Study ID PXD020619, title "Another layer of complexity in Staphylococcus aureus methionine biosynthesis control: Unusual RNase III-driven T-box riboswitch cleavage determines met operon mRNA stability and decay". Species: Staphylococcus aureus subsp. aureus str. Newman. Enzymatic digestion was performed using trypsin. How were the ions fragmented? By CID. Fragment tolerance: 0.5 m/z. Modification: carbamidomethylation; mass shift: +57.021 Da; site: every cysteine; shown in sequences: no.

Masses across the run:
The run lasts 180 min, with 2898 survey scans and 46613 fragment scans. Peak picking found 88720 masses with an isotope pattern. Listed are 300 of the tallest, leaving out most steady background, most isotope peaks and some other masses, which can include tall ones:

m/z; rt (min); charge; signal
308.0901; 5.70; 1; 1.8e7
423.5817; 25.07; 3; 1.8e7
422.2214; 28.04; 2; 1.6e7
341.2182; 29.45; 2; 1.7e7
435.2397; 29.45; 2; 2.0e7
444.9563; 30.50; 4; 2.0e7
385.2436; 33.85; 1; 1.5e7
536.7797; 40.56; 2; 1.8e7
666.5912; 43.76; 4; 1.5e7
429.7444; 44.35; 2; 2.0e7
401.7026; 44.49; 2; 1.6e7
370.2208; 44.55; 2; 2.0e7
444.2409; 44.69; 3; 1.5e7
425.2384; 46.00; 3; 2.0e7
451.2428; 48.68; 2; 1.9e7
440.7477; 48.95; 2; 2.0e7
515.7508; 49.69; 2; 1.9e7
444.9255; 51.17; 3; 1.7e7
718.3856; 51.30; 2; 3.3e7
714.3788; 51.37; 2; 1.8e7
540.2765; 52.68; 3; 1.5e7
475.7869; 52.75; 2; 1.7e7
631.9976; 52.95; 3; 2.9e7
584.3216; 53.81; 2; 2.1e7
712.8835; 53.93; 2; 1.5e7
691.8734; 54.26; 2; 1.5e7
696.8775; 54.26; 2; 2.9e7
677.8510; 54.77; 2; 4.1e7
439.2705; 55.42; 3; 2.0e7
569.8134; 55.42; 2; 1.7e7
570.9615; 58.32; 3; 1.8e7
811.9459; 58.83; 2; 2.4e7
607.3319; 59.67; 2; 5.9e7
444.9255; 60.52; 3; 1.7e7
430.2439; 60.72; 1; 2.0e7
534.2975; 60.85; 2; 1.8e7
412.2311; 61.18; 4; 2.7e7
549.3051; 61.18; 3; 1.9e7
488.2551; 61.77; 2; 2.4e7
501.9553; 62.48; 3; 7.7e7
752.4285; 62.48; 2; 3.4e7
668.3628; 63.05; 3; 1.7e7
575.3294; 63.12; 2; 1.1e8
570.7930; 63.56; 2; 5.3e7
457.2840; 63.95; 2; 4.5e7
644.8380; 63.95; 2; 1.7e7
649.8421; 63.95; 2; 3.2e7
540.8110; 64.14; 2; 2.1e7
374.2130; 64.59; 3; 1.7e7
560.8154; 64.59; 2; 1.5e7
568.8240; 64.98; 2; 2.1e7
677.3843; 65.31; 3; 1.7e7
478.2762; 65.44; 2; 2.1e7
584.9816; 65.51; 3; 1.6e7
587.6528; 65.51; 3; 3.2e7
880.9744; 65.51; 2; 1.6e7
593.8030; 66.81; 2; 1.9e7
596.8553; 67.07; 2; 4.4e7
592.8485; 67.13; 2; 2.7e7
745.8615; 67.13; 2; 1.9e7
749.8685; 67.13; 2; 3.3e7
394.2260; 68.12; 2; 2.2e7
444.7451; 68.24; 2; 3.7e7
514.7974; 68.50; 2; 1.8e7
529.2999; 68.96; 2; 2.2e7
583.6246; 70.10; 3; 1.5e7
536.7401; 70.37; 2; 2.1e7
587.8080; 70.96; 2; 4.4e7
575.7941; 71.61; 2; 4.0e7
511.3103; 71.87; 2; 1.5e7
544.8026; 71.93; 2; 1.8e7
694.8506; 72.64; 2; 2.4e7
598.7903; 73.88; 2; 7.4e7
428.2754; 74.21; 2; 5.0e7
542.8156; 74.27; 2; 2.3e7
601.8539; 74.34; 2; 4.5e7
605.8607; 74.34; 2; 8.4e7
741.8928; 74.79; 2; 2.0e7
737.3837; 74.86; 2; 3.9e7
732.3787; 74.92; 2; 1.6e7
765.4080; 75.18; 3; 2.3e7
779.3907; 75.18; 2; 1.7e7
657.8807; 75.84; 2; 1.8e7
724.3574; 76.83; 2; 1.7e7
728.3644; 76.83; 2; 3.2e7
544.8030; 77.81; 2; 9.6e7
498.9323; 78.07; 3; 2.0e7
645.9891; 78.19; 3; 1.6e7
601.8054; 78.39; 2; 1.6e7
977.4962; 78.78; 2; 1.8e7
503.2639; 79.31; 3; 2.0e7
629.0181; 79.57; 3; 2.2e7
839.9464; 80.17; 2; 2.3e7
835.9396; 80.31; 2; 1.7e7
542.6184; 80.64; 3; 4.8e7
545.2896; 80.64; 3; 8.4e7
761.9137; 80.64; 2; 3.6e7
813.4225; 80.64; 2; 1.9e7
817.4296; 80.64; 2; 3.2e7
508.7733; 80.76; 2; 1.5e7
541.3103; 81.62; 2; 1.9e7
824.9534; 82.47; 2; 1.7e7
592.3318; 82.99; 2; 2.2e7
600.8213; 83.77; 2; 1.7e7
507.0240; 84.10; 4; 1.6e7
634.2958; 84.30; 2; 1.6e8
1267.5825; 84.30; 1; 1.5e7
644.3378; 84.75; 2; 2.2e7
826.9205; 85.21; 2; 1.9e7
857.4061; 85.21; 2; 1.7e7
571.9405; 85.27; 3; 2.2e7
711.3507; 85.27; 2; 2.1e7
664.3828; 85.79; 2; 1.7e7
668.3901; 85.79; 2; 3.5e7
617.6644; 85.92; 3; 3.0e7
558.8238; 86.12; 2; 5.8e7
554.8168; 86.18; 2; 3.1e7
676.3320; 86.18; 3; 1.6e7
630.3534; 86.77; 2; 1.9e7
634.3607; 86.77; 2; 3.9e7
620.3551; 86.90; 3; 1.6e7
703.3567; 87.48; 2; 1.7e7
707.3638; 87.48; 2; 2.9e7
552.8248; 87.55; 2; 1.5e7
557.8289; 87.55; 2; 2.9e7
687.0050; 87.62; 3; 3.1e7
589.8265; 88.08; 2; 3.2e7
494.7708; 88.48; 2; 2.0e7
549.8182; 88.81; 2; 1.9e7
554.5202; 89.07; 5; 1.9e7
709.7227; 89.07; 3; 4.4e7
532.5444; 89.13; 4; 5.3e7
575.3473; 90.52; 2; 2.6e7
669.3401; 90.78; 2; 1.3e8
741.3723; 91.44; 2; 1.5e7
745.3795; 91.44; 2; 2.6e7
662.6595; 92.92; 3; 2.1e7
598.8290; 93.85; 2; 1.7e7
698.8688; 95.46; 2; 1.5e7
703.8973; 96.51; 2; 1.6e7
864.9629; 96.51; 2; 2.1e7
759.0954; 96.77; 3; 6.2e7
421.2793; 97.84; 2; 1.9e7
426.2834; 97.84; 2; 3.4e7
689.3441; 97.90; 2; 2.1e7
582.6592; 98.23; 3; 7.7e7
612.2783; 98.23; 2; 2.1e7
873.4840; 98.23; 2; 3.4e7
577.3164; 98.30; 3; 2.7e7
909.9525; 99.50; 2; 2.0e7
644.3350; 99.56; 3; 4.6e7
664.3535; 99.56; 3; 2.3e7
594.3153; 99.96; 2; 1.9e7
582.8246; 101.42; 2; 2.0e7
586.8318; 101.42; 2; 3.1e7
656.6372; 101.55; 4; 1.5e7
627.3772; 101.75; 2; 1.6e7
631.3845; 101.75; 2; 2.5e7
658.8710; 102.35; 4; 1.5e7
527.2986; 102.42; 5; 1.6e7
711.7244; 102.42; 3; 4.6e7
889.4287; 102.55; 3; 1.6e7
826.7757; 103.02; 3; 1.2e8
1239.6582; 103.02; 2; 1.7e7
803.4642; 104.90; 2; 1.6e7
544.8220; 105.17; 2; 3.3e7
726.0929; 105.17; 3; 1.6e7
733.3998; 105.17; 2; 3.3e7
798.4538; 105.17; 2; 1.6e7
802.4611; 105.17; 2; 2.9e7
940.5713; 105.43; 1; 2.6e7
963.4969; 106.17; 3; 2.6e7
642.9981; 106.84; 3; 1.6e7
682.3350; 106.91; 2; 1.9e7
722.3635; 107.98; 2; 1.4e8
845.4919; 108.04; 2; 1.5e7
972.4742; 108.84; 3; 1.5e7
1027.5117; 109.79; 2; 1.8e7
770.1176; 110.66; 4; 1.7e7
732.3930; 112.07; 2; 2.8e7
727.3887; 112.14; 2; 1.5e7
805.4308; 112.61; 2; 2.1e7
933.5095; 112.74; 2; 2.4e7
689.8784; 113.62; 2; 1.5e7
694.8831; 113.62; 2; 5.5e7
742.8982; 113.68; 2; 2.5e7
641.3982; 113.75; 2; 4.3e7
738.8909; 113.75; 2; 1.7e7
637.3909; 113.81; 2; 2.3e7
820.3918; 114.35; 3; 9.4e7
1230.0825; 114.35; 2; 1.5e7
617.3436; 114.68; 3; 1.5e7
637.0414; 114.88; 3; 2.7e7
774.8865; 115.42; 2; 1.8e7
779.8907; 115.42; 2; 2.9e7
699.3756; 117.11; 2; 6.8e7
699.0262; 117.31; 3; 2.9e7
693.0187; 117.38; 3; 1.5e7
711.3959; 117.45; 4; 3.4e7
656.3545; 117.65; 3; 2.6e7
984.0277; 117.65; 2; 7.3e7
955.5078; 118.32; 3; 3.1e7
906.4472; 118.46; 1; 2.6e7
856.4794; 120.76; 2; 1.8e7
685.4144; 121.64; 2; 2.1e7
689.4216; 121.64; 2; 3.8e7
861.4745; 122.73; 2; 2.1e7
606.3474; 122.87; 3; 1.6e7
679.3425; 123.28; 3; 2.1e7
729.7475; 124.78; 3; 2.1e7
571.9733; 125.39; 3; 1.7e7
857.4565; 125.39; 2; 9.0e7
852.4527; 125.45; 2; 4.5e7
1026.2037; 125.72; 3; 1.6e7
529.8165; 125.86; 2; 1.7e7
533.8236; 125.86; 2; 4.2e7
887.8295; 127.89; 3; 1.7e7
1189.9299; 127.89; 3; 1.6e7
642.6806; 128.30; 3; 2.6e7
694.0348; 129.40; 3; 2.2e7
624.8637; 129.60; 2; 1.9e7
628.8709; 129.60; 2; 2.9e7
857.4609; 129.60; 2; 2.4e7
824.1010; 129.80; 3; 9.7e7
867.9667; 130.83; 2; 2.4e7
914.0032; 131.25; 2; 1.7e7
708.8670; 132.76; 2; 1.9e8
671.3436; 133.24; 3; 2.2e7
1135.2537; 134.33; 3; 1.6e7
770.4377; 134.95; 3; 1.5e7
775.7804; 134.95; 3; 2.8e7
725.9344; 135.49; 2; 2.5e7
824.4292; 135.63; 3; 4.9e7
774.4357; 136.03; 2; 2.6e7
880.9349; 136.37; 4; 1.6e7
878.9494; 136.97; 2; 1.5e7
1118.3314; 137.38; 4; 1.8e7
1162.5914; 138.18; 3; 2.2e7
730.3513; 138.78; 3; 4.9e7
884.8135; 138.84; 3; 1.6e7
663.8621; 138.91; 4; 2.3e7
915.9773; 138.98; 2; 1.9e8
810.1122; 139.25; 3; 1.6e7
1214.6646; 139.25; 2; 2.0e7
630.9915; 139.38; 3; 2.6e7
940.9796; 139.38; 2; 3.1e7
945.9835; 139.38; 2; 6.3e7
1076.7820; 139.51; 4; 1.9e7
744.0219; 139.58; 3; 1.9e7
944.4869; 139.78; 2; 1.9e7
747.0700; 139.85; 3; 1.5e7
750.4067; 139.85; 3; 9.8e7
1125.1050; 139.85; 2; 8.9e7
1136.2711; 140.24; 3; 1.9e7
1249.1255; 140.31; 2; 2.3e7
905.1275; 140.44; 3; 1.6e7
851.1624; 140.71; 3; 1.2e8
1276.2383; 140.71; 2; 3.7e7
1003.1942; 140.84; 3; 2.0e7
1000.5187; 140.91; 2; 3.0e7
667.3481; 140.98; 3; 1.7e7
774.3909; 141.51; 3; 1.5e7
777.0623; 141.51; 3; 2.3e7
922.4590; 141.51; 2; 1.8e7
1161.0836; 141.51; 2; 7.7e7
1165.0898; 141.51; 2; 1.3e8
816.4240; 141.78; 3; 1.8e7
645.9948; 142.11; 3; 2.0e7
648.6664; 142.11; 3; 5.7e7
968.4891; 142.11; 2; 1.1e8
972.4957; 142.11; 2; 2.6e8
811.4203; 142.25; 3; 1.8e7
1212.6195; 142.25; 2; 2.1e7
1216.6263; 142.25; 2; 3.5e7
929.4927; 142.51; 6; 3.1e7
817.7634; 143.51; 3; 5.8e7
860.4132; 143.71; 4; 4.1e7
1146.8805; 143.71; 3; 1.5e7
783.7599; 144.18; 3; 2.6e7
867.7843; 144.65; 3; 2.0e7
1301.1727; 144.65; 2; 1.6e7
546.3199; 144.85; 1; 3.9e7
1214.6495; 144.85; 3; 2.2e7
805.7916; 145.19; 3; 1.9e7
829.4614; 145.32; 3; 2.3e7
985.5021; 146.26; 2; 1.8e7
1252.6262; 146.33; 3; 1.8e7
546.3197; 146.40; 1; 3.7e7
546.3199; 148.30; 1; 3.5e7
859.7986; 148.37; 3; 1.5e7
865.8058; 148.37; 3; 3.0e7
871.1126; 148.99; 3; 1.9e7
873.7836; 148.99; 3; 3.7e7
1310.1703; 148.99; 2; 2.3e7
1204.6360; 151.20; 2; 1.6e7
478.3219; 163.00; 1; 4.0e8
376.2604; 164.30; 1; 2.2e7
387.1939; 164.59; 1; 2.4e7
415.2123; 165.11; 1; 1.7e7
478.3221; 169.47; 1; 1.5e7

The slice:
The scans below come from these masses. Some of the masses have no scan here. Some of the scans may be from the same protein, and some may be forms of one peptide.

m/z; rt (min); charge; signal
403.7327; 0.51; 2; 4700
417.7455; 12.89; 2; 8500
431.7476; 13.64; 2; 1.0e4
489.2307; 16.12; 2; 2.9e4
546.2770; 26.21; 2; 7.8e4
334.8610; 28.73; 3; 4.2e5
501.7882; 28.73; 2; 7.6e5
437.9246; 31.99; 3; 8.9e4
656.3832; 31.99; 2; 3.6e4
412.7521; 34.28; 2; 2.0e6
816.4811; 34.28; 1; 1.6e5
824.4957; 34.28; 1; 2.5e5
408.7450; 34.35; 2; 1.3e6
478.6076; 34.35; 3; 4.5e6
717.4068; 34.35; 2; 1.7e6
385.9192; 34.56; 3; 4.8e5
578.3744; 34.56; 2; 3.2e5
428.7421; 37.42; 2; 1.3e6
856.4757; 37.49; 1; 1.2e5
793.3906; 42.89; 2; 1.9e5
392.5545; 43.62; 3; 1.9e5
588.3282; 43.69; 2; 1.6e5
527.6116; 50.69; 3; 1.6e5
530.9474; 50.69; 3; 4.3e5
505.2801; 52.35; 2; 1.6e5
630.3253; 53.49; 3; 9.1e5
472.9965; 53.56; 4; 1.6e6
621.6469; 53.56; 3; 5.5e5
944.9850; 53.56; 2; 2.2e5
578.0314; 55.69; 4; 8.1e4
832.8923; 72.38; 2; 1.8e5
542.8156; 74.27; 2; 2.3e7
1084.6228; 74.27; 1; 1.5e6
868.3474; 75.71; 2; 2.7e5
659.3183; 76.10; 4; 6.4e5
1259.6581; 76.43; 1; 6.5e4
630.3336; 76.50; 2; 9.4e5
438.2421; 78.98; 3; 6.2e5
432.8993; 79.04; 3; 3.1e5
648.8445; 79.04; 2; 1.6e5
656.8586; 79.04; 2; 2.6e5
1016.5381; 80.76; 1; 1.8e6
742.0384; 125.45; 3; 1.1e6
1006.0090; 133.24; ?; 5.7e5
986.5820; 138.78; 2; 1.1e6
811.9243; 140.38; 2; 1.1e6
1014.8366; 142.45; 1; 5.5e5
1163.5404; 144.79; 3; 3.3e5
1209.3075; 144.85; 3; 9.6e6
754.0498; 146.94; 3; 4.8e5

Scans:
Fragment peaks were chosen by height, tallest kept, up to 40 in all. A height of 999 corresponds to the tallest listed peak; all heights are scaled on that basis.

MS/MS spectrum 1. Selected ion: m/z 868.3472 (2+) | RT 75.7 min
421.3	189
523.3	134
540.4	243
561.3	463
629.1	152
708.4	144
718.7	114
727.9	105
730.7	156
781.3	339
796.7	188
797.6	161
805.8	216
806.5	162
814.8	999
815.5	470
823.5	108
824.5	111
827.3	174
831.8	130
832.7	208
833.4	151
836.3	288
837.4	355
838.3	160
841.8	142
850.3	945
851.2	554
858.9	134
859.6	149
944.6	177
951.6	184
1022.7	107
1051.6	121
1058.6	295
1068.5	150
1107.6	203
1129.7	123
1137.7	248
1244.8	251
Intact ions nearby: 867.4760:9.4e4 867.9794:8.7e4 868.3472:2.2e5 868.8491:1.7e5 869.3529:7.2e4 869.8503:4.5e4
Likeliest peptide: SSTSEDANEM(ox)CSFVR
Confidence: 0.99
Protein: a variant or close relative of Triosephosphate isomerase (tpiA, A6QF83)
Peaks accounted for:
* 421.3 = y3
* 781.3 = y13 2+
* 815.5 = y6
* 859.6 = p-H2O 2+
* 944.6 = y7
* 1051.6 = b10-NH3
* 1058.6 = y8
* 1068.5 = b10
* 1129.7 = y9
* 1244.8 = y10

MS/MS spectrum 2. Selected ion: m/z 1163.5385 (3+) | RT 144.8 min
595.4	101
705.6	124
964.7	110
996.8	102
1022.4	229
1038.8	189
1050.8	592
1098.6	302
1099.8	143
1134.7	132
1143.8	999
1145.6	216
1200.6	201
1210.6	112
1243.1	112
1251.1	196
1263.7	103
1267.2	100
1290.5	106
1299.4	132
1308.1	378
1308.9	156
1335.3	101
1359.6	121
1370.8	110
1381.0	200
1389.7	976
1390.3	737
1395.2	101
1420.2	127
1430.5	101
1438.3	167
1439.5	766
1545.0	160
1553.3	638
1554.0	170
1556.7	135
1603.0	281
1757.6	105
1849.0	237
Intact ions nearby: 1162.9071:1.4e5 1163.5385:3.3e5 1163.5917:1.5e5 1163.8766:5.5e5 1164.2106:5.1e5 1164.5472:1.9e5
Likeliest peptide: ANVVDIVYDTIWGDSEDTVQTEHVGEDTASSK(+8)
Confidence: 0.90
Protein: Quaternary amine transport ATP-binding protein (opuCA, A0A0H3KAE1)
Peaks accounted for:
* 595.4 = b6-NH3
* 964.7 = y18 2+
* 1022.4 = y19 2+
* 1050.8 = y20 2+
* 1134.7 = y21-H2O 2+
* 1143.8 = y21 2+
* 1308.1 = y24 2+
* 1335.3 = b24-H2O 2+
* 1389.7 = b12 or y25 2+
* 1439.5 = y26 2+
* 1545.0 = b28 2+ or y28-NH3 2+
* 1553.3 = y28 2+
* 1603.0 = y29 2+

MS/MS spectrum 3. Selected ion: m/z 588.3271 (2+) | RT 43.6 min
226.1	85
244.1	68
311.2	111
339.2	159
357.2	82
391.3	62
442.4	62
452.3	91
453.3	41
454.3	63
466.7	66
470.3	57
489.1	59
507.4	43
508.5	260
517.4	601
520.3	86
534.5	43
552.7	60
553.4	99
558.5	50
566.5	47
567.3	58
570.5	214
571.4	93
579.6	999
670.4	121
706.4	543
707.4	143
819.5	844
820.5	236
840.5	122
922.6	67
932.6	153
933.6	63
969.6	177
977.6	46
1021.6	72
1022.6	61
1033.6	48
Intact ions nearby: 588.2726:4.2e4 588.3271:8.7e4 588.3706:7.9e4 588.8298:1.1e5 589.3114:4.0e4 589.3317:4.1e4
Likeliest peptide: AATIIDAEHVK(+8)
Confidence: 0.99
Protein: Methionine--tRNA ligase (metG, P67578)
Peaks accounted for:
* 226.1 = b3-H2O
* 244.1 = b3
* 339.2 = b4-H2O
* 357.2 = b4
* 391.3 = y3
* 442.4 = a5
* 452.3 = b5-H2O
* 466.7 = y8 2+
* 470.3 = b5
* 508.5 = y9-H2O 2+
* 517.4 = y9 2+
* 520.3 = y4
* 567.3 = b6-H2O
* 579.6 = p-H2O 2+
* 706.4 = y6
* 707.4 = y6 13C
* 819.5 = y7
* 820.5 = y7 13C
* 922.6 = b9
* 932.6 = y8
* 933.6 = y8 13C
* 1021.6 = b10
* 1033.6 = y9

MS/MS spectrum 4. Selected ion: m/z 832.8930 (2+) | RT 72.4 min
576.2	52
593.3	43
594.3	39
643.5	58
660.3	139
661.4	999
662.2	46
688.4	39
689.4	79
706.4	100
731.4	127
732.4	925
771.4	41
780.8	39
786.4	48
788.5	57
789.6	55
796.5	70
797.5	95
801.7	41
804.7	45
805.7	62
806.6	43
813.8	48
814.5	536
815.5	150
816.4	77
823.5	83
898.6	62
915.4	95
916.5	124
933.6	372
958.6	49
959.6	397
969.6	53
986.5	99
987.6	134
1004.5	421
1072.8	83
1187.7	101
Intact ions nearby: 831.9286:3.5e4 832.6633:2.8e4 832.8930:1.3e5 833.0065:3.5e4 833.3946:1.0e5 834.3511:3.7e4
Likeliest peptide: FSNEDIQVAPSYER(+10)
Confidence: 0.90
Protein: Inosine-uridine preferring nucleoside hydrolase family protein (NWMN_2183, A0A0H3KA07)
Peaks accounted for:
* 576.2 = b5-NH3
* 593.3 = b5
* 643.5 = y5-H2O
* 661.4 = y5
* 662.2 = y5 13C
* 688.4 = b6-H2O
* 689.4 = b6-NH3
* 706.4 = b6
* 732.4 = y6
* 915.4 = b8-H2O
* 916.5 = b8-NH3
* 933.6 = b8
* 959.6 = y8
* 986.5 = b9-H2O
* 987.6 = b9-NH3
* 1004.5 = b9
* 1072.8 = y9
* 1187.7 = y10

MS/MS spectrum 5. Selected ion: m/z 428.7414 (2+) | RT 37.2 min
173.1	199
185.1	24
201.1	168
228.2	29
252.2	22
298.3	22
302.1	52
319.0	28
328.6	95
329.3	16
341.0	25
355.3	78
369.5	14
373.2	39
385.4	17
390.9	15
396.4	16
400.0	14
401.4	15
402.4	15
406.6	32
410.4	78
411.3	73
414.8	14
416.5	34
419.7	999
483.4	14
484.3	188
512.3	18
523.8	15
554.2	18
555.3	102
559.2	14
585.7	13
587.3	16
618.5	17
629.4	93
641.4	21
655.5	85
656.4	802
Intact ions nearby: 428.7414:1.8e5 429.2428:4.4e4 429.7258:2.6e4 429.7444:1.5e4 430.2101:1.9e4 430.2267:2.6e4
Likeliest peptide: SITAGELR(+10)
Confidence: 0.99
Protein: Large ribosomal subunit protein uL13 (rplM, A6QJ60)
Peaks accounted for:
* 173.1 = a2
* 185.1 = y1
* 201.1 = b2
* 298.3 = y2
* 302.1 = b3
* 328.6 = y6 2+
* 355.3 = b4-H2O
* 373.2 = b4
* 419.7 = p-H2O 2+
* 484.3 = y4
* 555.3 = y5
* 656.4 = y6

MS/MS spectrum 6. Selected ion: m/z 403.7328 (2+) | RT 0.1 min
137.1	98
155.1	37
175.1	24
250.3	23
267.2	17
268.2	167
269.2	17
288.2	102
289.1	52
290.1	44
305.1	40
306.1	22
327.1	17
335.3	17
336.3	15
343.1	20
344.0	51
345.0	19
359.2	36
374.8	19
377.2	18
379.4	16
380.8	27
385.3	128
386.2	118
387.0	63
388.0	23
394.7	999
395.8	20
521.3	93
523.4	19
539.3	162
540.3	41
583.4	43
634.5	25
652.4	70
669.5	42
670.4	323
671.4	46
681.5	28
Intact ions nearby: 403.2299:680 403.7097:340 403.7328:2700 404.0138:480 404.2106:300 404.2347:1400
Likeliest peptide: K(+8)SGEEIK(+8)
Confidence: 0.98
Protein: Large ribosomal subunit protein uL24 (rplX, A6QJ81)
Peaks accounted for:
* 137.1 = y1-H2O
* 155.1 = y1
* 250.3 = y2-H2O
* 268.2 = y2
* 394.7 = p-H2O 2+
* 521.3 = b5-H2O
* 539.3 = b5
* 540.3 = b5 13C
* 583.4 = y5
* 634.5 = b6-H2O
* 670.4 = y6
* 671.4 = y6 13C

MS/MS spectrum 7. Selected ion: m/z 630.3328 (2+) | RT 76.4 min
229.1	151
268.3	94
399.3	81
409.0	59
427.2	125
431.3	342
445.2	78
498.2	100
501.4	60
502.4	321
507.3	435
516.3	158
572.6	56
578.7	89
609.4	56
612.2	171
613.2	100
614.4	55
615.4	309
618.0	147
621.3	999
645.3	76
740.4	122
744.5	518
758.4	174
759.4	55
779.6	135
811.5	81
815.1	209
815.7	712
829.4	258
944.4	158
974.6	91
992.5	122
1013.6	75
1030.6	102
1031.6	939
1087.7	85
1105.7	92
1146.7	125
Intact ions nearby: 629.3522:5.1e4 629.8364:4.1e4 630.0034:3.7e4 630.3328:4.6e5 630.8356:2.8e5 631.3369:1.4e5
Likeliest peptide: LDSEAEIAYIK(+8)
Confidence: 0.99
Protein: Methionine--tRNA ligase (metG, P67578)
Peaks accounted for:
* 229.1 = b2
* 268.3 = y2
* 399.3 = y7-H2O 2+
* 427.2 = b4-H2O
* 431.3 = y3
* 445.2 = b4
* 498.2 = b5-H2O
* 502.4 = y4
* 507.3 = y9-H2O 2+
* 516.3 = b5
* 615.4 = y5
* 621.3 = p-H2O 2+
* 645.3 = b6
* 740.4 = b7-H2O
* 744.5 = y6
* 758.4 = b7
* 759.4 = b7 13C
* 811.5 = b8-H2O
* 815.7 = y7
* 829.4 = b8
* 944.4 = y8
* 974.6 = b9-H2O
* 992.5 = b9
* 1013.6 = y9-H2O
* 1031.6 = y9
* 1087.7 = b10-H2O
* 1105.7 = b10
* 1146.7 = y10

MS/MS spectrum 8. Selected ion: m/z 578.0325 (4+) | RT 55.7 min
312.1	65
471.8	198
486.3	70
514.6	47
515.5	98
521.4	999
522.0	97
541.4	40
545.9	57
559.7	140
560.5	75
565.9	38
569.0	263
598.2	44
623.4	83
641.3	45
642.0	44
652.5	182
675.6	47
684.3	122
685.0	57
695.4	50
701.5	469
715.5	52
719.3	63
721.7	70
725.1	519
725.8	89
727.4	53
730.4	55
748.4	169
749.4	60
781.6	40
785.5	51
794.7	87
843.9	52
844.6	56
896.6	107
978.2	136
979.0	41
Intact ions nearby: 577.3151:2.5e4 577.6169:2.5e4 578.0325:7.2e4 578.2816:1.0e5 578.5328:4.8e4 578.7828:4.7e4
Likeliest peptide: K(+8)AFYDDNR(+10)PIEYGVHSK(+8)DE
Confidence: 0.99
Protein: Uncharacterized protein (NWMN_1398, A0A0H3KCU1)
Peaks accounted for:
* 471.8 = y8 2+
* 486.3 = y4
* 521.4 = y13 3+
* 559.7 = y14 3+
* 623.4 = y5
* 641.3 = y11 2+
* 652.5 = y16 3+
* 684.3 = b11 2+
* 701.5 = y17 3+
* 730.4 = b6-H2O
* 748.4 = b6
* 749.4 = b6 13C
* 781.6 = y13 2+
* 794.7 = b13 2+
* 843.9 = b14 2+
* 896.6 = y15 2+
* 978.2 = y16 2+

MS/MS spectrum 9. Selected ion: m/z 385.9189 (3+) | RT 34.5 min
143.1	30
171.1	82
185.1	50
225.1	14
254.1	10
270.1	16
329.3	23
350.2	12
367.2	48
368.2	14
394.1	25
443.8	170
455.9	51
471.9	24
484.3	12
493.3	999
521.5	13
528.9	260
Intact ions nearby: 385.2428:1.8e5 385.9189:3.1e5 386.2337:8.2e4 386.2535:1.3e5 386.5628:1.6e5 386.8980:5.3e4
Likeliest peptide: VAVVTNLK(+8)PAK(+8)
Confidence: 0.90
Protein: Methionine--tRNA ligase (metG, P67578)
Peaks accounted for:
* 143.1 = a2
* 171.1 = b2
* 329.3 = y9 3+
* 394.1 = y7 2+
* 443.8 = y8 2+
* 493.3 = y9 2+
* 528.9 = y10 2+

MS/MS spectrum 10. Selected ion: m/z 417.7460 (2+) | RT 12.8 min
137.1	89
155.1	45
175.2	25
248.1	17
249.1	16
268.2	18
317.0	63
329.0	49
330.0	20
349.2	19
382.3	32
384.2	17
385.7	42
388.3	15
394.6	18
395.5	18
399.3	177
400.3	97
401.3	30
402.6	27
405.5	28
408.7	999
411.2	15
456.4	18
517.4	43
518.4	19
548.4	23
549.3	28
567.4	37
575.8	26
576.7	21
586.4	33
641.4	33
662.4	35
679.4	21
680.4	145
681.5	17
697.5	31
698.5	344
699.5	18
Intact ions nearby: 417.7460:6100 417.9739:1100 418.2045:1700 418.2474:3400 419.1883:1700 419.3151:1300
Likeliest peptide: K(+8)GGQGMIK(+8)
Confidence: 0.99
Protein: Urease accessory protein UreG (ureG, A6QJD3)
Peaks accounted for:
* 137.1 = y1-H2O
* 155.1 = y1
* 382.3 = y3-NH3
* 399.3 = y3
* 408.7 = p-H2O 2+
* 549.3 = b6-H2O
* 641.4 = y6
* 662.4 = b7-H2O
* 680.4 = b7
* 698.5 = y7
* 699.5 = y7 13C

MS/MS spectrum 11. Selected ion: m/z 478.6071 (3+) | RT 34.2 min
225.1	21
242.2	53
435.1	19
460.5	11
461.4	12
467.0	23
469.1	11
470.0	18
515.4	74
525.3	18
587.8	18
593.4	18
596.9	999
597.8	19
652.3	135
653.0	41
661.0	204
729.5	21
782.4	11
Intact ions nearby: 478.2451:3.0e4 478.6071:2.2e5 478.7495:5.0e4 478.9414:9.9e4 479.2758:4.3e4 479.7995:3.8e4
Likeliest peptide: IQYGGSVK(+8)PNNIK(+8)
Confidence: 0.99
Protein: Triosephosphate isomerase (tpiA, A6QF83)
Peaks accounted for:
* 225.1 = b2-NH3
* 242.2 = b2
* 515.4 = y10 2+
* 596.9 = y11 2+
* 652.3 = y12-H2O 2+ or y12-NH3 2+
* 661.0 = y12 2+
* 729.5 = y6

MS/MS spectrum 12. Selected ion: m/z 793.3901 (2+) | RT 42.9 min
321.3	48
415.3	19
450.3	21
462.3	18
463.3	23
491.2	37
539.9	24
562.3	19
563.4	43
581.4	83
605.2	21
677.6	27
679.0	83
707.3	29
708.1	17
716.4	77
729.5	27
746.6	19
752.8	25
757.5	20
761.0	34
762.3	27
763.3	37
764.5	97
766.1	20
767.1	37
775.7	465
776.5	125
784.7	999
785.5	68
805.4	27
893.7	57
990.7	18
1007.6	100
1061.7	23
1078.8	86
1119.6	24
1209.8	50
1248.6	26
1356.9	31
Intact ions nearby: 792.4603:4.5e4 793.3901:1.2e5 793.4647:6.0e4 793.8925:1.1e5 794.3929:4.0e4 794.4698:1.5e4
Likeliest peptide: QTFMANESNIER(+10)K(+8)
Confidence: 0.99
Protein: Large ribosomal subunit protein uL13 (rplM, A6QJ60)
Peaks accounted for:
* 321.3 = y2
* 450.3 = y3
* 491.2 = b4-NH3
* 539.9 = y9 2+
* 562.3 = b5-NH3
* 563.4 = y4
* 677.6 = y5
* 679.0 = y11 2+
* 729.5 = y12 2+
* 746.6 = y6-H2O
* 764.5 = y6
* 784.7 = p-H2O 2+
* 805.4 = b7-NH3
* 893.7 = y7
* 990.7 = y8-NH3
* 1007.6 = y8
* 1061.7 = y9-NH3
* 1078.8 = y9
* 1119.6 = b10-NH3
* 1209.8 = y10
* 1248.6 = b11-NH3
* 1356.9 = y11

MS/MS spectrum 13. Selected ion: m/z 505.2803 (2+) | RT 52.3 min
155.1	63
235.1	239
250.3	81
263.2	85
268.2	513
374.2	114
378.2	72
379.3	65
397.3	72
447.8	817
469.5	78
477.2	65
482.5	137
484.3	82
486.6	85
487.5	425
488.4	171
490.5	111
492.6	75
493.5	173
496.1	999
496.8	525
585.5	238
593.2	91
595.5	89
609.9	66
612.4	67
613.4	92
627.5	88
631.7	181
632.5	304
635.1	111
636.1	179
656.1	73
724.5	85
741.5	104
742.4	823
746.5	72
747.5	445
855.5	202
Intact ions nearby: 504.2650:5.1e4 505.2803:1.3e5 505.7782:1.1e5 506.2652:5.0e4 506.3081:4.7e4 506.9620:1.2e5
Likeliest peptide: DFDK(+8)VEIK(+8)
Confidence: 0.99
Protein: Methionine--tRNA ligase (metG, P67578)
Peaks accounted for:
* 155.1 = y1
* 235.1 = a2
* 250.3 = y2-H2O
* 263.2 = b2
* 268.2 = y2
* 378.2 = b3
* 397.3 = y3
* 447.8 = y7 2+
* 496.1 = p-H2O 2+
* 613.4 = b5
* 632.5 = y5
* 742.4 = b6
* 747.5 = y6
* 855.5 = b7

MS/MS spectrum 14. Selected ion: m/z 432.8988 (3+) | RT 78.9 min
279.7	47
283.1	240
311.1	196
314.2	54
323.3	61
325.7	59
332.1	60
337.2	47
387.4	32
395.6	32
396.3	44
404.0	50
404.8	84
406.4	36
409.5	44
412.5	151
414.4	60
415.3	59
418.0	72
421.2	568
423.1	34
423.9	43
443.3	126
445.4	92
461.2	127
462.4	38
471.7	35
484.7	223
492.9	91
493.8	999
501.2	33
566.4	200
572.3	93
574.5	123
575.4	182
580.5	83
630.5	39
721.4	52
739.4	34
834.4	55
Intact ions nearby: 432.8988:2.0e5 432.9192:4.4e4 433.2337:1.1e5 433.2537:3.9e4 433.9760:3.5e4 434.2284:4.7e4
Likeliest peptide: FYTPDDIIGKK
Confidence: 0.99
Protein: Methionine--tRNA ligase (metG, P67578)
Peaks accounted for:
* 279.7 = y5 2+
* 283.1 = a2
* 311.1 = b2
* 314.2 = y3-H2O
* 332.1 = y3
* 337.2 = y6 2+
* 443.3 = y8 2+
* 445.4 = y4
* 493.8 = y9 2+
* 566.4 = y10-H2O 2+
* 575.4 = y10 2+
* 739.4 = b6

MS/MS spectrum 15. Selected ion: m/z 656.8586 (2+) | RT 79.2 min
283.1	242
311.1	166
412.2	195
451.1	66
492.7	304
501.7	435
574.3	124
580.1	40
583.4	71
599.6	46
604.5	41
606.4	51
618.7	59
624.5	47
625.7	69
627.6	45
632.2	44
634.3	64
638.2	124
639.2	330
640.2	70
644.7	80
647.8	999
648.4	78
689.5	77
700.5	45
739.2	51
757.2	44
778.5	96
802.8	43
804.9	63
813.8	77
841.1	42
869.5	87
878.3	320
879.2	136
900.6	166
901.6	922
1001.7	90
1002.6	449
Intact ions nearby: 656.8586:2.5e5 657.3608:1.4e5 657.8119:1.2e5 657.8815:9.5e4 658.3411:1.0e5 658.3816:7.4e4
Compared with scan 14, this peptide measures about 16.03 Da heavier. Shared peaks include scan 14's b2 and b6. Shifted by that mass, divided by the ion's charge: that scan's y9 2+ to 501.7, y10 2+ to 583.4.
Likeliest peptide: FYTPDDIIGK(+8)K(+8)
Confidence: 0.99
Protein: Methionine--tRNA ligase (metG, P67578)
Peaks accounted for:
* 283.1 = a2
* 311.1 = b2
* 412.2 = b3
* 501.7 = y9 2+
* 574.3 = y5 or y10-H2O 2+
* 583.4 = y10 2+
* 606.4 = b5-H2O
* 647.8 = p-H2O 2+
* 689.5 = y6
* 739.2 = b6
* 901.6 = y8
* 1002.6 = y9

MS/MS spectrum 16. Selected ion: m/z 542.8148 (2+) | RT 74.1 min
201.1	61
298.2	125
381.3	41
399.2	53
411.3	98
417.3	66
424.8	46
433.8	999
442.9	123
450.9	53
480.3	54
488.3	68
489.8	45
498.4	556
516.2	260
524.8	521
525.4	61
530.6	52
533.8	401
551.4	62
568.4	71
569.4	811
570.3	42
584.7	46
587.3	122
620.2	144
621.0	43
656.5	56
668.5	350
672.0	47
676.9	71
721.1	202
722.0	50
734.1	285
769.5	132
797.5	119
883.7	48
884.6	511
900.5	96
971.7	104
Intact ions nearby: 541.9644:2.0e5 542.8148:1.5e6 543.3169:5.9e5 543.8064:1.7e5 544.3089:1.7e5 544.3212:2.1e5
Likeliest peptide: LSSEVASILR(+10)
Confidence: 0.99
Protein: Large ribosomal subunit protein uL13 (rplM, A6QJ60)
Peaks accounted for:
* 201.1 = b2
* 298.2 = y2
* 399.2 = b4-H2O
* 411.3 = y3
* 417.3 = b4
* 442.9 = y8 2+
* 480.3 = y4-H2O
* 488.3 = a5
* 498.4 = y4
* 516.2 = b5
* 533.8 = p-H2O 2+
* 551.4 = y5-H2O
* 569.4 = y5
* 570.3 = y5 13C
* 587.3 = b6
* 656.5 = b7-H2O
* 668.5 = y6
* 769.5 = b8-H2O
* 797.5 = y7
* 884.6 = y8
* 900.5 = b9
* 971.7 = y9

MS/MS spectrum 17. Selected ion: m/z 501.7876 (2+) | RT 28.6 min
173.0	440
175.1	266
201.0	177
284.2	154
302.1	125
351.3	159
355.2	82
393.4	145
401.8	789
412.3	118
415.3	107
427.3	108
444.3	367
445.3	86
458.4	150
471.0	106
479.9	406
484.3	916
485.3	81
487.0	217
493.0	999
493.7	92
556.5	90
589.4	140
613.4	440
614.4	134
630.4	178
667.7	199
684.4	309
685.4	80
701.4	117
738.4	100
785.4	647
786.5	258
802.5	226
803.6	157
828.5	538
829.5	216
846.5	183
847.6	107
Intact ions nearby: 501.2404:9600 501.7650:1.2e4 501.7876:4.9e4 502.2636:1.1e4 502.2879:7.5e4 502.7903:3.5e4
Against scan 5, the neutral mass is about 146.09 Da heavier. The peaks in common include that scan's b2 and b3. Moved by the same mass, divided by the ion's charge: scan 5's y2 to 444.3 (y3 here), y4 to 630.4 (y5 here), y5 to 701.4 (y6 here), y6 to 802.5 (y7 here), y6 2+ to 401.8 (y7 2+ here).
Likeliest peptide: SITAGELRR
Confidence: 0.99
Protein: Large ribosomal subunit protein uL13 (rplM, A6QJ60)
Peaks accounted for:
* 173.0 = a2
* 175.1 = y1
* 201.0 = b2
* 284.2 = b3-H2O
* 302.1 = b3
* 351.3 = y6 2+
* 355.2 = b4-H2O
* 401.8 = y7 2+
* 412.3 = b5-H2O
* 427.3 = y3-NH3
* 444.3 = y3
* 445.3 = y3 13C
* 458.4 = y8 2+
* 493.0 = p-H2O 2+
* 613.4 = y5-NH3
* 614.4 = y5-NH3 13C
* 630.4 = y5
* 684.4 = y6-NH3
* 685.4 = y6-NH3 13C
* 701.4 = y6
* 785.4 = y7-NH3
* 786.5 = y7-NH3 13C
* 802.5 = y7
* 828.5 = b8
* 829.5 = b8 13C

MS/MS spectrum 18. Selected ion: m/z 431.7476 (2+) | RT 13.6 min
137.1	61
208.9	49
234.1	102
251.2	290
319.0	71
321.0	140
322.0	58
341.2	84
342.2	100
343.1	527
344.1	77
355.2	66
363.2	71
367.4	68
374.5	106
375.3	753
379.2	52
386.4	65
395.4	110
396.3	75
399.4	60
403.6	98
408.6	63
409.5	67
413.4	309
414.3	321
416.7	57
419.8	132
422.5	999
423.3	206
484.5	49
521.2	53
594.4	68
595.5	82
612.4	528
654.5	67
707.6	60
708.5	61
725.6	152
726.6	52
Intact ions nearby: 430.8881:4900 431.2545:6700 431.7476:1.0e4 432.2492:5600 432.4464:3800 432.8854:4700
Likeliest peptide: IHQEVTK(+8)
Confidence: 0.99
Protein: Acetyl-coenzyme A carboxylase carboxyl transferase subunit beta (accD, A6QHN5)
Peaks accounted for:
* 137.1 = y1-H2O
* 251.2 = b2
* 355.2 = y3
* 375.3 = y6 2+
* 379.2 = b3
* 422.5 = p-H2O 2+
* 594.4 = y5-H2O
* 612.4 = y5
* 708.5 = b6

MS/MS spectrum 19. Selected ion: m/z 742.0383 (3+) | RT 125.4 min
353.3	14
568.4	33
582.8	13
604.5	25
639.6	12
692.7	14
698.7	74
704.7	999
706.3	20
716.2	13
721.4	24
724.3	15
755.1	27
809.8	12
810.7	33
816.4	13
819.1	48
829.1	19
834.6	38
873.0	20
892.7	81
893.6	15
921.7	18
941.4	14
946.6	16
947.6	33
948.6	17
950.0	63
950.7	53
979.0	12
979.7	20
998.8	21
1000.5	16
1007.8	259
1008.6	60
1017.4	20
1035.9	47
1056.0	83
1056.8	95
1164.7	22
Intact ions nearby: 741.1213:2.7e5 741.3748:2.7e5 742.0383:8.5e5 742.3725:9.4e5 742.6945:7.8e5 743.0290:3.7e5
Likeliest peptide: LPDDFQTAEFLLEHGQLDK(+8)
Confidence: 0.99
Protein: Acetyl-coenzyme A carboxylase carboxyl transferase subunit beta (accD, A6QHN5)
Peaks accounted for:
* 568.4 = y5
* 604.5 = y10 2+
* 704.7 = y12 2+ or y18 3+
* 755.1 = y13 2+
* 819.1 = y14 2+
* 834.6 = y7
* 892.7 = y15 2+
* 947.6 = y8
* 948.6 = y8 13C
* 950.0 = y16 2+
* 1007.8 = y17 2+
* 1017.4 = b9
* 1035.9 = b18 2+
* 1056.0 = y18 2+
* 1164.7 = b10

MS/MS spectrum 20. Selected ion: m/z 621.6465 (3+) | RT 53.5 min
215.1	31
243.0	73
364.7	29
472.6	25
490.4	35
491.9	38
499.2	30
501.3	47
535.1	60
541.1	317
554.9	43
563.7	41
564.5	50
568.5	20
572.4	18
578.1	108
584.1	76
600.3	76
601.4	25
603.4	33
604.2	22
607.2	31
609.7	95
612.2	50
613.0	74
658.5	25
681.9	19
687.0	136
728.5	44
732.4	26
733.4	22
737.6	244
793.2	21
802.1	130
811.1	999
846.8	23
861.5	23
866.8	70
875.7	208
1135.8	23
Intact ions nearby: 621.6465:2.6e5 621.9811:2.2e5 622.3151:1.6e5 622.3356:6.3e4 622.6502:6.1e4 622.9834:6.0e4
Likeliest peptide: IEFTGNKETDKVYYR
Confidence: 0.99
Protein: Large ribosomal subunit protein uL13 (rplM, A6QJ60)
Peaks accounted for:
* 215.1 = a2
* 243.0 = b2
* 364.7 = y5 2+
* 501.3 = y3
* 541.1 = y13 3+
* 578.1 = y14-H2O 3+
* 600.3 = y4
* 658.5 = y10 2+
* 687.0 = y11 2+
* 728.5 = y5
* 737.6 = y12 2+
* 802.1 = y13-H2O 2+
* 811.1 = y13 2+
* 875.7 = y14 2+

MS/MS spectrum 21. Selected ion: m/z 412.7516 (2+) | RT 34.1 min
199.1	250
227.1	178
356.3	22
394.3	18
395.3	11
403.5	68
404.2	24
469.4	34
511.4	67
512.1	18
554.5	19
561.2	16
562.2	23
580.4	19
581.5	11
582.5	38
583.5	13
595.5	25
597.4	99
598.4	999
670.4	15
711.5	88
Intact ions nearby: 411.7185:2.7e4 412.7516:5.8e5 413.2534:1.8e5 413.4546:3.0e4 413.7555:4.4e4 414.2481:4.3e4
Likeliest peptide: LIENSIK(+8)
Confidence: 0.99
Protein: Large ribosomal subunit protein uL13 (rplM, A6QJ60)
Peaks accounted for:
* 199.1 = a2
* 227.1 = b2
* 356.3 = b3
* 469.4 = y4
* 598.4 = y5
* 670.4 = b6
* 711.5 = y6

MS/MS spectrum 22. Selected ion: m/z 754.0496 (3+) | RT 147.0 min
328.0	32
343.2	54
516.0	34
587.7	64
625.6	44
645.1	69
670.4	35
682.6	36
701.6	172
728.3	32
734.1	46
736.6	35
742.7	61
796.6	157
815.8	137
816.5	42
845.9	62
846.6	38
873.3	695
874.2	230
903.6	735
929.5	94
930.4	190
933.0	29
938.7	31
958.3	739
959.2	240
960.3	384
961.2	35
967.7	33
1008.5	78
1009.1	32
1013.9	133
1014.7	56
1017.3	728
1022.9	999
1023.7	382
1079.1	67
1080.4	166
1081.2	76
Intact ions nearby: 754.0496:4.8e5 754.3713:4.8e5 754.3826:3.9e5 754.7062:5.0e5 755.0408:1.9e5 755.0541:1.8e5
Likeliest peptide: TDEGLDEVIDWIERDTLLK
Confidence: 0.99
Protein: Urease accessory protein UreG (ureG, A6QJD3)
Peaks accounted for:
* 328.0 = b3-H2O
* 516.0 = b5
* 587.7 = y9 2+
* 645.1 = y10 2+
* 701.6 = y11 2+
* 815.8 = y13 2+
* 873.3 = y14 2+
* 929.5 = y15 2+
* 958.3 = y16 2+
* 1013.9 = y17-H2O 2+ or y17-NH3 2+
* 1022.9 = y17 2+
* 1080.4 = y18 2+

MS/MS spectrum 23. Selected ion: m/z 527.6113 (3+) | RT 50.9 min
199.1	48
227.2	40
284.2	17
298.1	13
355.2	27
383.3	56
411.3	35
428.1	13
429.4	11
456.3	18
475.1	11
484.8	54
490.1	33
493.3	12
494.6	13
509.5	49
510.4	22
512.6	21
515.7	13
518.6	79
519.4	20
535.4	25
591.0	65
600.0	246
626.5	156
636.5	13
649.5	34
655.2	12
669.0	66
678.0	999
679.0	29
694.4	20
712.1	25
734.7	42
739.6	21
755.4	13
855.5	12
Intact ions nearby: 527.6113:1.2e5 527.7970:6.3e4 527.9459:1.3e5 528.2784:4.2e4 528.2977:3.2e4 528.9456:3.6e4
Likeliest peptide: IIGVETGGCPHTAIR
Confidence: 0.99
Protein: Urease accessory protein UreG (ureG, A6QJD3)
Peaks accounted for:
* 199.1 = a2
* 227.2 = b2
* 383.3 = b4
* 484.8 = y9 2+
* 490.1 = y14 3+
* 535.4 = y10 2+
* 591.0 = y11-H2O 2+
* 600.0 = y11 2+
* 649.5 = y12 2+
* 669.0 = y13-H2O 2+
* 678.0 = y13 2+
* 734.7 = y14 2+

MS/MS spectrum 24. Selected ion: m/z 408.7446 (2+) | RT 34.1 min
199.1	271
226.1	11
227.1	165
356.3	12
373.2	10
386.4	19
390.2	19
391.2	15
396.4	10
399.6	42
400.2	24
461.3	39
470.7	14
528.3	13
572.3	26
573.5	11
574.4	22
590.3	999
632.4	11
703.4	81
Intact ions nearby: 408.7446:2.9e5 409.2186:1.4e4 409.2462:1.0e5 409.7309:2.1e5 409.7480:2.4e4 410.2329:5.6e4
Against scan 21, this peptide measures about 8.01 Da lighter. Recurring here: scan 21's b2 and b3. Shifted by that mass: scan 21's y4 to 461.3, y5 to 590.3, y6 to 703.4.
Likeliest peptide: LIENSIK
Confidence: 0.95
Protein: Large ribosomal subunit protein uL13 (rplM, A6QJ60)
Peaks accounted for:
* 199.1 = a2
* 227.1 = b2
* 356.3 = b3
* 461.3 = y4
* 572.3 = y5-H2O
* 573.5 = y5-H2O 13C
* 590.3 = y5
* 703.4 = y6

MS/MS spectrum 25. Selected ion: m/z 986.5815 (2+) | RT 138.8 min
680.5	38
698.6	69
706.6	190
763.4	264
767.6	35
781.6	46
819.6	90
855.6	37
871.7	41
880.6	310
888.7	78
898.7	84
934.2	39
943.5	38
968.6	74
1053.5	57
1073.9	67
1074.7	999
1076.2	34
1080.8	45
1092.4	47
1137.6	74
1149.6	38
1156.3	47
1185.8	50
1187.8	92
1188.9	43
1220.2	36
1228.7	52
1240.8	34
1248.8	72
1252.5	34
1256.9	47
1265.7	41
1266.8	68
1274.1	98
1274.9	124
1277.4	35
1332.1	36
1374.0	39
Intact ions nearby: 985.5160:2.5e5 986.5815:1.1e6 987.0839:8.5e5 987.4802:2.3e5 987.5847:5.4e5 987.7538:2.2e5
Likeliest peptide: DGVLTLVSLPSAIPNGAVIK(+8)
Confidence: 0.90
Protein: Methionine--tRNA ligase (metG, P67578)
Peaks accounted for:
* 680.5 = b7-H2O
* 698.6 = b7
* 706.6 = y7
* 767.6 = b8-H2O
* 819.6 = y8
* 880.6 = b9-H2O
* 898.7 = b9
* 1074.7 = y11
* 1187.8 = y12
* 1188.9 = y12 13C
* 1248.8 = b13-H2O
* 1256.9 = y13-H2O
* 1266.8 = b13
* 1274.9 = y13
* 1374.0 = y14

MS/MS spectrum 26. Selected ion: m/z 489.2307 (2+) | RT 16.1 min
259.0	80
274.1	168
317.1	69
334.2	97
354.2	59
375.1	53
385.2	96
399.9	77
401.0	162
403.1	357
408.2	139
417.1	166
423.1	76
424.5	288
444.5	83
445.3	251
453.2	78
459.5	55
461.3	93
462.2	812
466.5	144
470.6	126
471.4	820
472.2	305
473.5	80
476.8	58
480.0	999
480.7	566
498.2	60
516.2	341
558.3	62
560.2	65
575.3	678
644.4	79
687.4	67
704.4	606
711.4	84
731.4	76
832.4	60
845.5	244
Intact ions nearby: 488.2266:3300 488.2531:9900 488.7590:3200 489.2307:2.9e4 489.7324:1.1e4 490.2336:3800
Likeliest peptide: SGEEIKSNN
Confidence: 0.99
Protein: Large ribosomal subunit protein uL24 (rplX, A6QJ81)
Peaks accounted for:
* 274.1 = b3
* 317.1 = y3-NH3
* 334.2 = y3
* 375.1 = a4
* 385.2 = b4-H2O
* 403.1 = b4
* 408.2 = y7-H2O 2+
* 417.1 = y7 2+
* 462.2 = y4
* 480.0 = p-H2O 2+
* 498.2 = b5-H2O
* 516.2 = b5
* 558.3 = y5-NH3
* 575.3 = y5
* 644.4 = b6
* 687.4 = y6-NH3
* 704.4 = y6
* 731.4 = b7
* 845.5 = b8

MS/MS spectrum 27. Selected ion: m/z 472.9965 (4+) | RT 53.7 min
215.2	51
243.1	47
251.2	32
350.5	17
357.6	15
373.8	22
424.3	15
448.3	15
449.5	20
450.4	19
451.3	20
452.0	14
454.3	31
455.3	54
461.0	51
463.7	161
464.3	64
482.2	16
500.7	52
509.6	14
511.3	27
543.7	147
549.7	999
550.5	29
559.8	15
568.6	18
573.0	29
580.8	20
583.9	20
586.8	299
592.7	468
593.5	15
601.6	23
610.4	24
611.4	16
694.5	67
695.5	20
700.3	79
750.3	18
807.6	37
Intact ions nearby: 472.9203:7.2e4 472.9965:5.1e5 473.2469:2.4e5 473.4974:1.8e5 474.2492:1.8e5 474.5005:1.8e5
Likeliest peptide: IEFTGNK(+8)ETDK(+8)VYYR(+10)
Confidence: 0.99
Protein: Large ribosomal subunit protein uL13 (rplM, A6QJ60)
Peaks accounted for:
* 215.2 = a2
* 243.1 = b2
* 373.8 = y5 2+
* 464.3 = b8 2+
* 511.3 = y3
* 543.7 = y13-H2O 3+
* 549.7 = y13 3+
* 586.8 = y14-H2O 3+
* 592.7 = y14 3+
* 610.4 = y4

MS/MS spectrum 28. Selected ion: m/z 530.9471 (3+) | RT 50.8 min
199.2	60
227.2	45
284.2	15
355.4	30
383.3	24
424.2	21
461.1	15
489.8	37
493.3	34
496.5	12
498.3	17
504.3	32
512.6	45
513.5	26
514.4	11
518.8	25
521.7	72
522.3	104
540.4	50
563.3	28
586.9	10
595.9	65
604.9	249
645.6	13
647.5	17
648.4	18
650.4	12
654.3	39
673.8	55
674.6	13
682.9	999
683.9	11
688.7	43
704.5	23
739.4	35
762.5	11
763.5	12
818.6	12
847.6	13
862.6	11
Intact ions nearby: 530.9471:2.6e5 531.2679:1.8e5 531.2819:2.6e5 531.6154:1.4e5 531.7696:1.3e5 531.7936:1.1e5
Relative to scan 23, the neutral mass is about 10.01 Da heavier. The peaks in common include scan 23's b2 and b4. Moved by the same mass, divided by the ion's charge: scan 23's y9 2+ to 489.8, y10 2+ to 540.4, y11 2+ to 604.9, y12 2+ to 654.3, y13 2+ to 682.9.
Likeliest peptide: IIGVETGGCPHTAIR(+10)
Confidence: 0.99
Protein: Urease accessory protein UreG (ureG, A6QJD3)
Peaks accounted for:
* 199.2 = a2
* 227.2 = b2
* 383.3 = b4
* 489.8 = y9 2+
* 512.6 = b5
* 540.4 = y10 2+
* 595.9 = y11-H2O 2+
* 604.9 = y11 2+
* 654.3 = y12 2+
* 682.9 = y13 2+
* 704.5 = y6
* 739.4 = y14 2+

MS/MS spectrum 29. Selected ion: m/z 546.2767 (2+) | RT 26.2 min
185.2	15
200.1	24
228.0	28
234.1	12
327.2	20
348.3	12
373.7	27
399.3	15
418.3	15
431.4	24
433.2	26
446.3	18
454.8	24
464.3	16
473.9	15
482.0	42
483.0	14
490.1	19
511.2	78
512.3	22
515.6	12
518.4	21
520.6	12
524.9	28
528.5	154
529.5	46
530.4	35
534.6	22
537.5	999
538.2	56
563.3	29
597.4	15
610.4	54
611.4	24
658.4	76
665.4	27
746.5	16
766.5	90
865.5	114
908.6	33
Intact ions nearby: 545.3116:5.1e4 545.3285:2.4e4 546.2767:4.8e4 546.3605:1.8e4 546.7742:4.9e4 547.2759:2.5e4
Compared with scan 27, this peptide measures about 797.42 Da lighter. The peaks in common include that scan's y3, y4 and y5 2+.
Likeliest peptide: ETDK(+8)VYYR(+10)
Confidence: 0.99
Protein: Large ribosomal subunit protein uL13 (rplM, A6QJ60)
Peaks accounted for:
* 185.2 = y1
* 373.7 = y5 2+
* 431.4 = y6 2+
* 511.2 = y3
* 512.3 = y3 13C
* 537.5 = p-H2O 2+
* 563.3 = b5-H2O
* 610.4 = y4
* 611.4 = y4 13C

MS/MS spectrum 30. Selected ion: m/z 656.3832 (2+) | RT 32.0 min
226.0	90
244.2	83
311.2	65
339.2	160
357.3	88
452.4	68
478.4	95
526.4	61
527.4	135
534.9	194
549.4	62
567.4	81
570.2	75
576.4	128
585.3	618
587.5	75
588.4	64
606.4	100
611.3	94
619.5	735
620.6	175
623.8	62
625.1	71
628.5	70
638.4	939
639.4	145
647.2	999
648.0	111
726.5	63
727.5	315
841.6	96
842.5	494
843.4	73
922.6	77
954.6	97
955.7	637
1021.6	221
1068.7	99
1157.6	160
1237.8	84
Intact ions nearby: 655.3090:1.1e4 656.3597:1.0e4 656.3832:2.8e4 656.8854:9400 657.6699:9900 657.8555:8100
Compared with scan 3, this peptide measures about 136.11 Da heavier. Shared peaks include that scan's b3, b4, b9 and b10. Moved by the same mass, divided by the ion's charge: scan 3's y3 to 527.4 (y4 here), y6 to 842.5 (y7 here), y7 to 955.7 (y8 here), y8 to 1068.7 (y9 here), y8 2+ to 534.9 (y9 2+ here).
Likeliest peptide: AATIIDAEHVK(+8)K(+8)
Confidence: 0.99
Protein: Methionine--tRNA ligase (metG, P67578)
Peaks accounted for:
* 244.2 = b3
* 339.2 = b4-H2O
* 357.3 = b4
* 452.4 = b5-H2O
* 478.4 = y8 2+
* 527.4 = y4
* 534.9 = y9 2+
* 567.4 = b6-H2O
* 576.4 = y10-H2O 2+
* 585.3 = b6 or y10 2+
* 628.5 = a7
* 638.4 = b7-H2O
* 647.2 = p-H2O 2+
* 727.5 = y6
* 842.5 = y7
* 843.4 = y7 13C
* 922.6 = b9
* 955.7 = y8
* 1021.6 = b10
* 1068.7 = y9
* 1157.6 = b11

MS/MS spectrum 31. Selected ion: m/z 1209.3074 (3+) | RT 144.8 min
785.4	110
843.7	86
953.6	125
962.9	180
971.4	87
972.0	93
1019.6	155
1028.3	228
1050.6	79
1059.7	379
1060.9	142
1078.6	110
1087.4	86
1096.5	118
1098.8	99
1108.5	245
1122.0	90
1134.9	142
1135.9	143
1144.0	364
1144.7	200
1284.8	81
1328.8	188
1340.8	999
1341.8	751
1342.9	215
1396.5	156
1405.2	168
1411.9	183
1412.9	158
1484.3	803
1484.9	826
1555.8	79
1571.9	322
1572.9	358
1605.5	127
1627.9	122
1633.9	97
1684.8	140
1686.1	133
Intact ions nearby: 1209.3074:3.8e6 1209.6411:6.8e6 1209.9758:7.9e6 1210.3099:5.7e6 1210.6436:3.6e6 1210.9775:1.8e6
Likeliest peptide: DFVNALPTLPDSKEVESVICAPAIQLDALTTAVK
Confidence: 0.60
Other candidates: something else (0.40)
Protein: Triosephosphate isomerase (tpiA, A6QF83), if the peptide is right
Peaks accounted for:
* 953.6 = b9-H2O
* 1028.3 = b19 2+
* 1059.7 = y10
* 1060.9 = y10 13C
* 1108.5 = b20 2+
* 1122.0 = y32 3+
* 1144.0 = b21 2+
* 1340.8 = y13
* 1341.8 = y13 13C
* 1405.2 = b26 2+
* 1411.9 = y14
* 1412.9 = y14 13C
* 1484.3 = y28 2+
* 1571.9 = y15
* 1572.9 = y15 13C

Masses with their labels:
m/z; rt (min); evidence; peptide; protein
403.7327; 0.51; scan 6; K(+8)SGEEIK(+8); rplX
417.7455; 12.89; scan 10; K(+8)GGQGMIK(+8); ureG
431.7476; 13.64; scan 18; IHQEVTK(+8); accD
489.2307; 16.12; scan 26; SGEEIKSNN; rplX
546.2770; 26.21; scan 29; ETDK(+8)VYYR(+10); rplM
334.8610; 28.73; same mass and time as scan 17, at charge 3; SITAGELRR; rplM
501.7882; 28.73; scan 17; SITAGELRR; rplM
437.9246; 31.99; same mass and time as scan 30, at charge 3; AATIIDAEHVK(+8)K(+8); metG
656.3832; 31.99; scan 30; AATIIDAEHVK(+8)K(+8); metG
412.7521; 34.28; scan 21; LIENSIK(+8); rplM
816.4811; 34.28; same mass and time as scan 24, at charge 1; LIENSIK; rplM
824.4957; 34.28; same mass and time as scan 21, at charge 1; LIENSIK(+8); rplM
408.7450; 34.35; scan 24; LIENSIK; rplM
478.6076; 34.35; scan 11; IQYGGSVK(+8)PNNIK(+8); tpiA
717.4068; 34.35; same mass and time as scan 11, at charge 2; IQYGGSVK(+8)PNNIK(+8); tpiA
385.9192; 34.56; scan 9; VAVVTNLK(+8)PAK(+8); metG
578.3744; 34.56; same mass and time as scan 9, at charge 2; VAVVTNLK(+8)PAK(+8); metG
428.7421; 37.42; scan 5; SITAGELR(+10); rplM
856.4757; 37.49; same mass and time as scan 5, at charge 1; SITAGELR(+10); rplM
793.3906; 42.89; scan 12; QTFMANESNIER(+10)K(+8); rplM
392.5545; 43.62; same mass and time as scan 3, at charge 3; AATIIDAEHVK(+8); metG
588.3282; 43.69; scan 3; AATIIDAEHVK(+8); metG
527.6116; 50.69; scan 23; IIGVETGGCPHTAIR; ureG
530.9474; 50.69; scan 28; IIGVETGGCPHTAIR(+10); ureG
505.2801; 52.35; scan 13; DFDK(+8)VEIK(+8); metG
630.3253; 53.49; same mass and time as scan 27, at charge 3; IEFTGNK(+8)ETDK(+8)VYYR(+10); rplM
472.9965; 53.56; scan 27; IEFTGNK(+8)ETDK(+8)VYYR(+10); rplM
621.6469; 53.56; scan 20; IEFTGNKETDKVYYR; rplM
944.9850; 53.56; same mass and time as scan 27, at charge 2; IEFTGNK(+8)ETDK(+8)VYYR(+10); rplM
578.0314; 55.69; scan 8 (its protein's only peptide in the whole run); K(+8)AFYDDNR(+10)PIEYGVHSK(+8)DE; Uncharacterized protein (A0A0H3KCU1) (rests on one peptide)
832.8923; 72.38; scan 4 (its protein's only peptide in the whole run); FSNEDIQVAPSYER(+10); Inosine-uridine preferring nucleoside hydrolase family protein (A0A0H3KA07) (rests on one peptide)
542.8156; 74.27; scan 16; LSSEVASILR(+10); rplM
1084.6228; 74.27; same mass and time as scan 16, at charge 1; LSSEVASILR(+10); rplM
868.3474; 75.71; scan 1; SSTSEDANEM(ox)CSFVR; a variant or close relative of tpiA
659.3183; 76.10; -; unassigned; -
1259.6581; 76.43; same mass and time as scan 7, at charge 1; LDSEAEIAYIK(+8); metG
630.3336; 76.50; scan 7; LDSEAEIAYIK(+8); metG
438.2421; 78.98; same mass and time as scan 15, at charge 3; FYTPDDIIGK(+8)K(+8); metG
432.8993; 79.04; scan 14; FYTPDDIIGKK; metG
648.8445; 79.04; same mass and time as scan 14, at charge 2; FYTPDDIIGKK; metG
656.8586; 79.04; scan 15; FYTPDDIIGK(+8)K(+8); metG
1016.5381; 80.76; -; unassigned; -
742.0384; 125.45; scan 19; LPDDFQTAEFLLEHGQLDK(+8); accD
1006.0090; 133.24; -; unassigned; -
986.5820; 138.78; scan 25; DGVLTLVSLPSAIPNGAVIK(+8); metG
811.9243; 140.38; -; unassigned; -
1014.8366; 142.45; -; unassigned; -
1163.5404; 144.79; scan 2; ANVVDIVYDTIWGDSEDTVQTEHVGEDTASSK(+8); opuCA
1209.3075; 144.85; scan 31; DFVNALPTLPDSKEVESVICAPAIQLDALTTAVK (uncertain); tpiA, if the peptide is right
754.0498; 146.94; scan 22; TDEGLDEVIDWIERDTLLK; ureG

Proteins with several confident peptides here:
- Scans 1 and 11: 2 peptides of Triosephosphate isomerase (tpiA, A6QF83) or of its close relatives. Scan 31 may belong here too.
- Scans 3, 7, 9, 13, 14, 15, 25 and 30: 7 peptides of Methionine--tRNA ligase (metG, P67578). These scans cover residues 522-532, 557-576, 601-622 and 638-657 of its 657 residues.
- Scans 5, 12, 16, 17, 20, 21, 24, 27 and 29: 7 peptides of Large ribosomal subunit protein uL13 (rplM, A6QJ60). These scans cover residues 3-15, 29-38, 63-77, 87-95 and 101-107 of its 145 residues.
- Scans 6 and 26: 2 peptides of Large ribosomal subunit protein uL24 (rplX, A6QJ81). These scans cover residues 96-105 of its 105 residues.
- Scans 10, 22, 23 and 28: 3 peptides of Urease accessory protein UreG (ureG, A6QJD3). These scans cover residues 61-75, 134-141 and 183-201 of its 204 residues.
- Scans 18 and 19: 2 peptides of Acetyl-coenzyme A carboxylase carboxyl transferase subunit beta (accD, A6QHN5). These scans cover residues 244-262 and 279-285 of its 285 residues.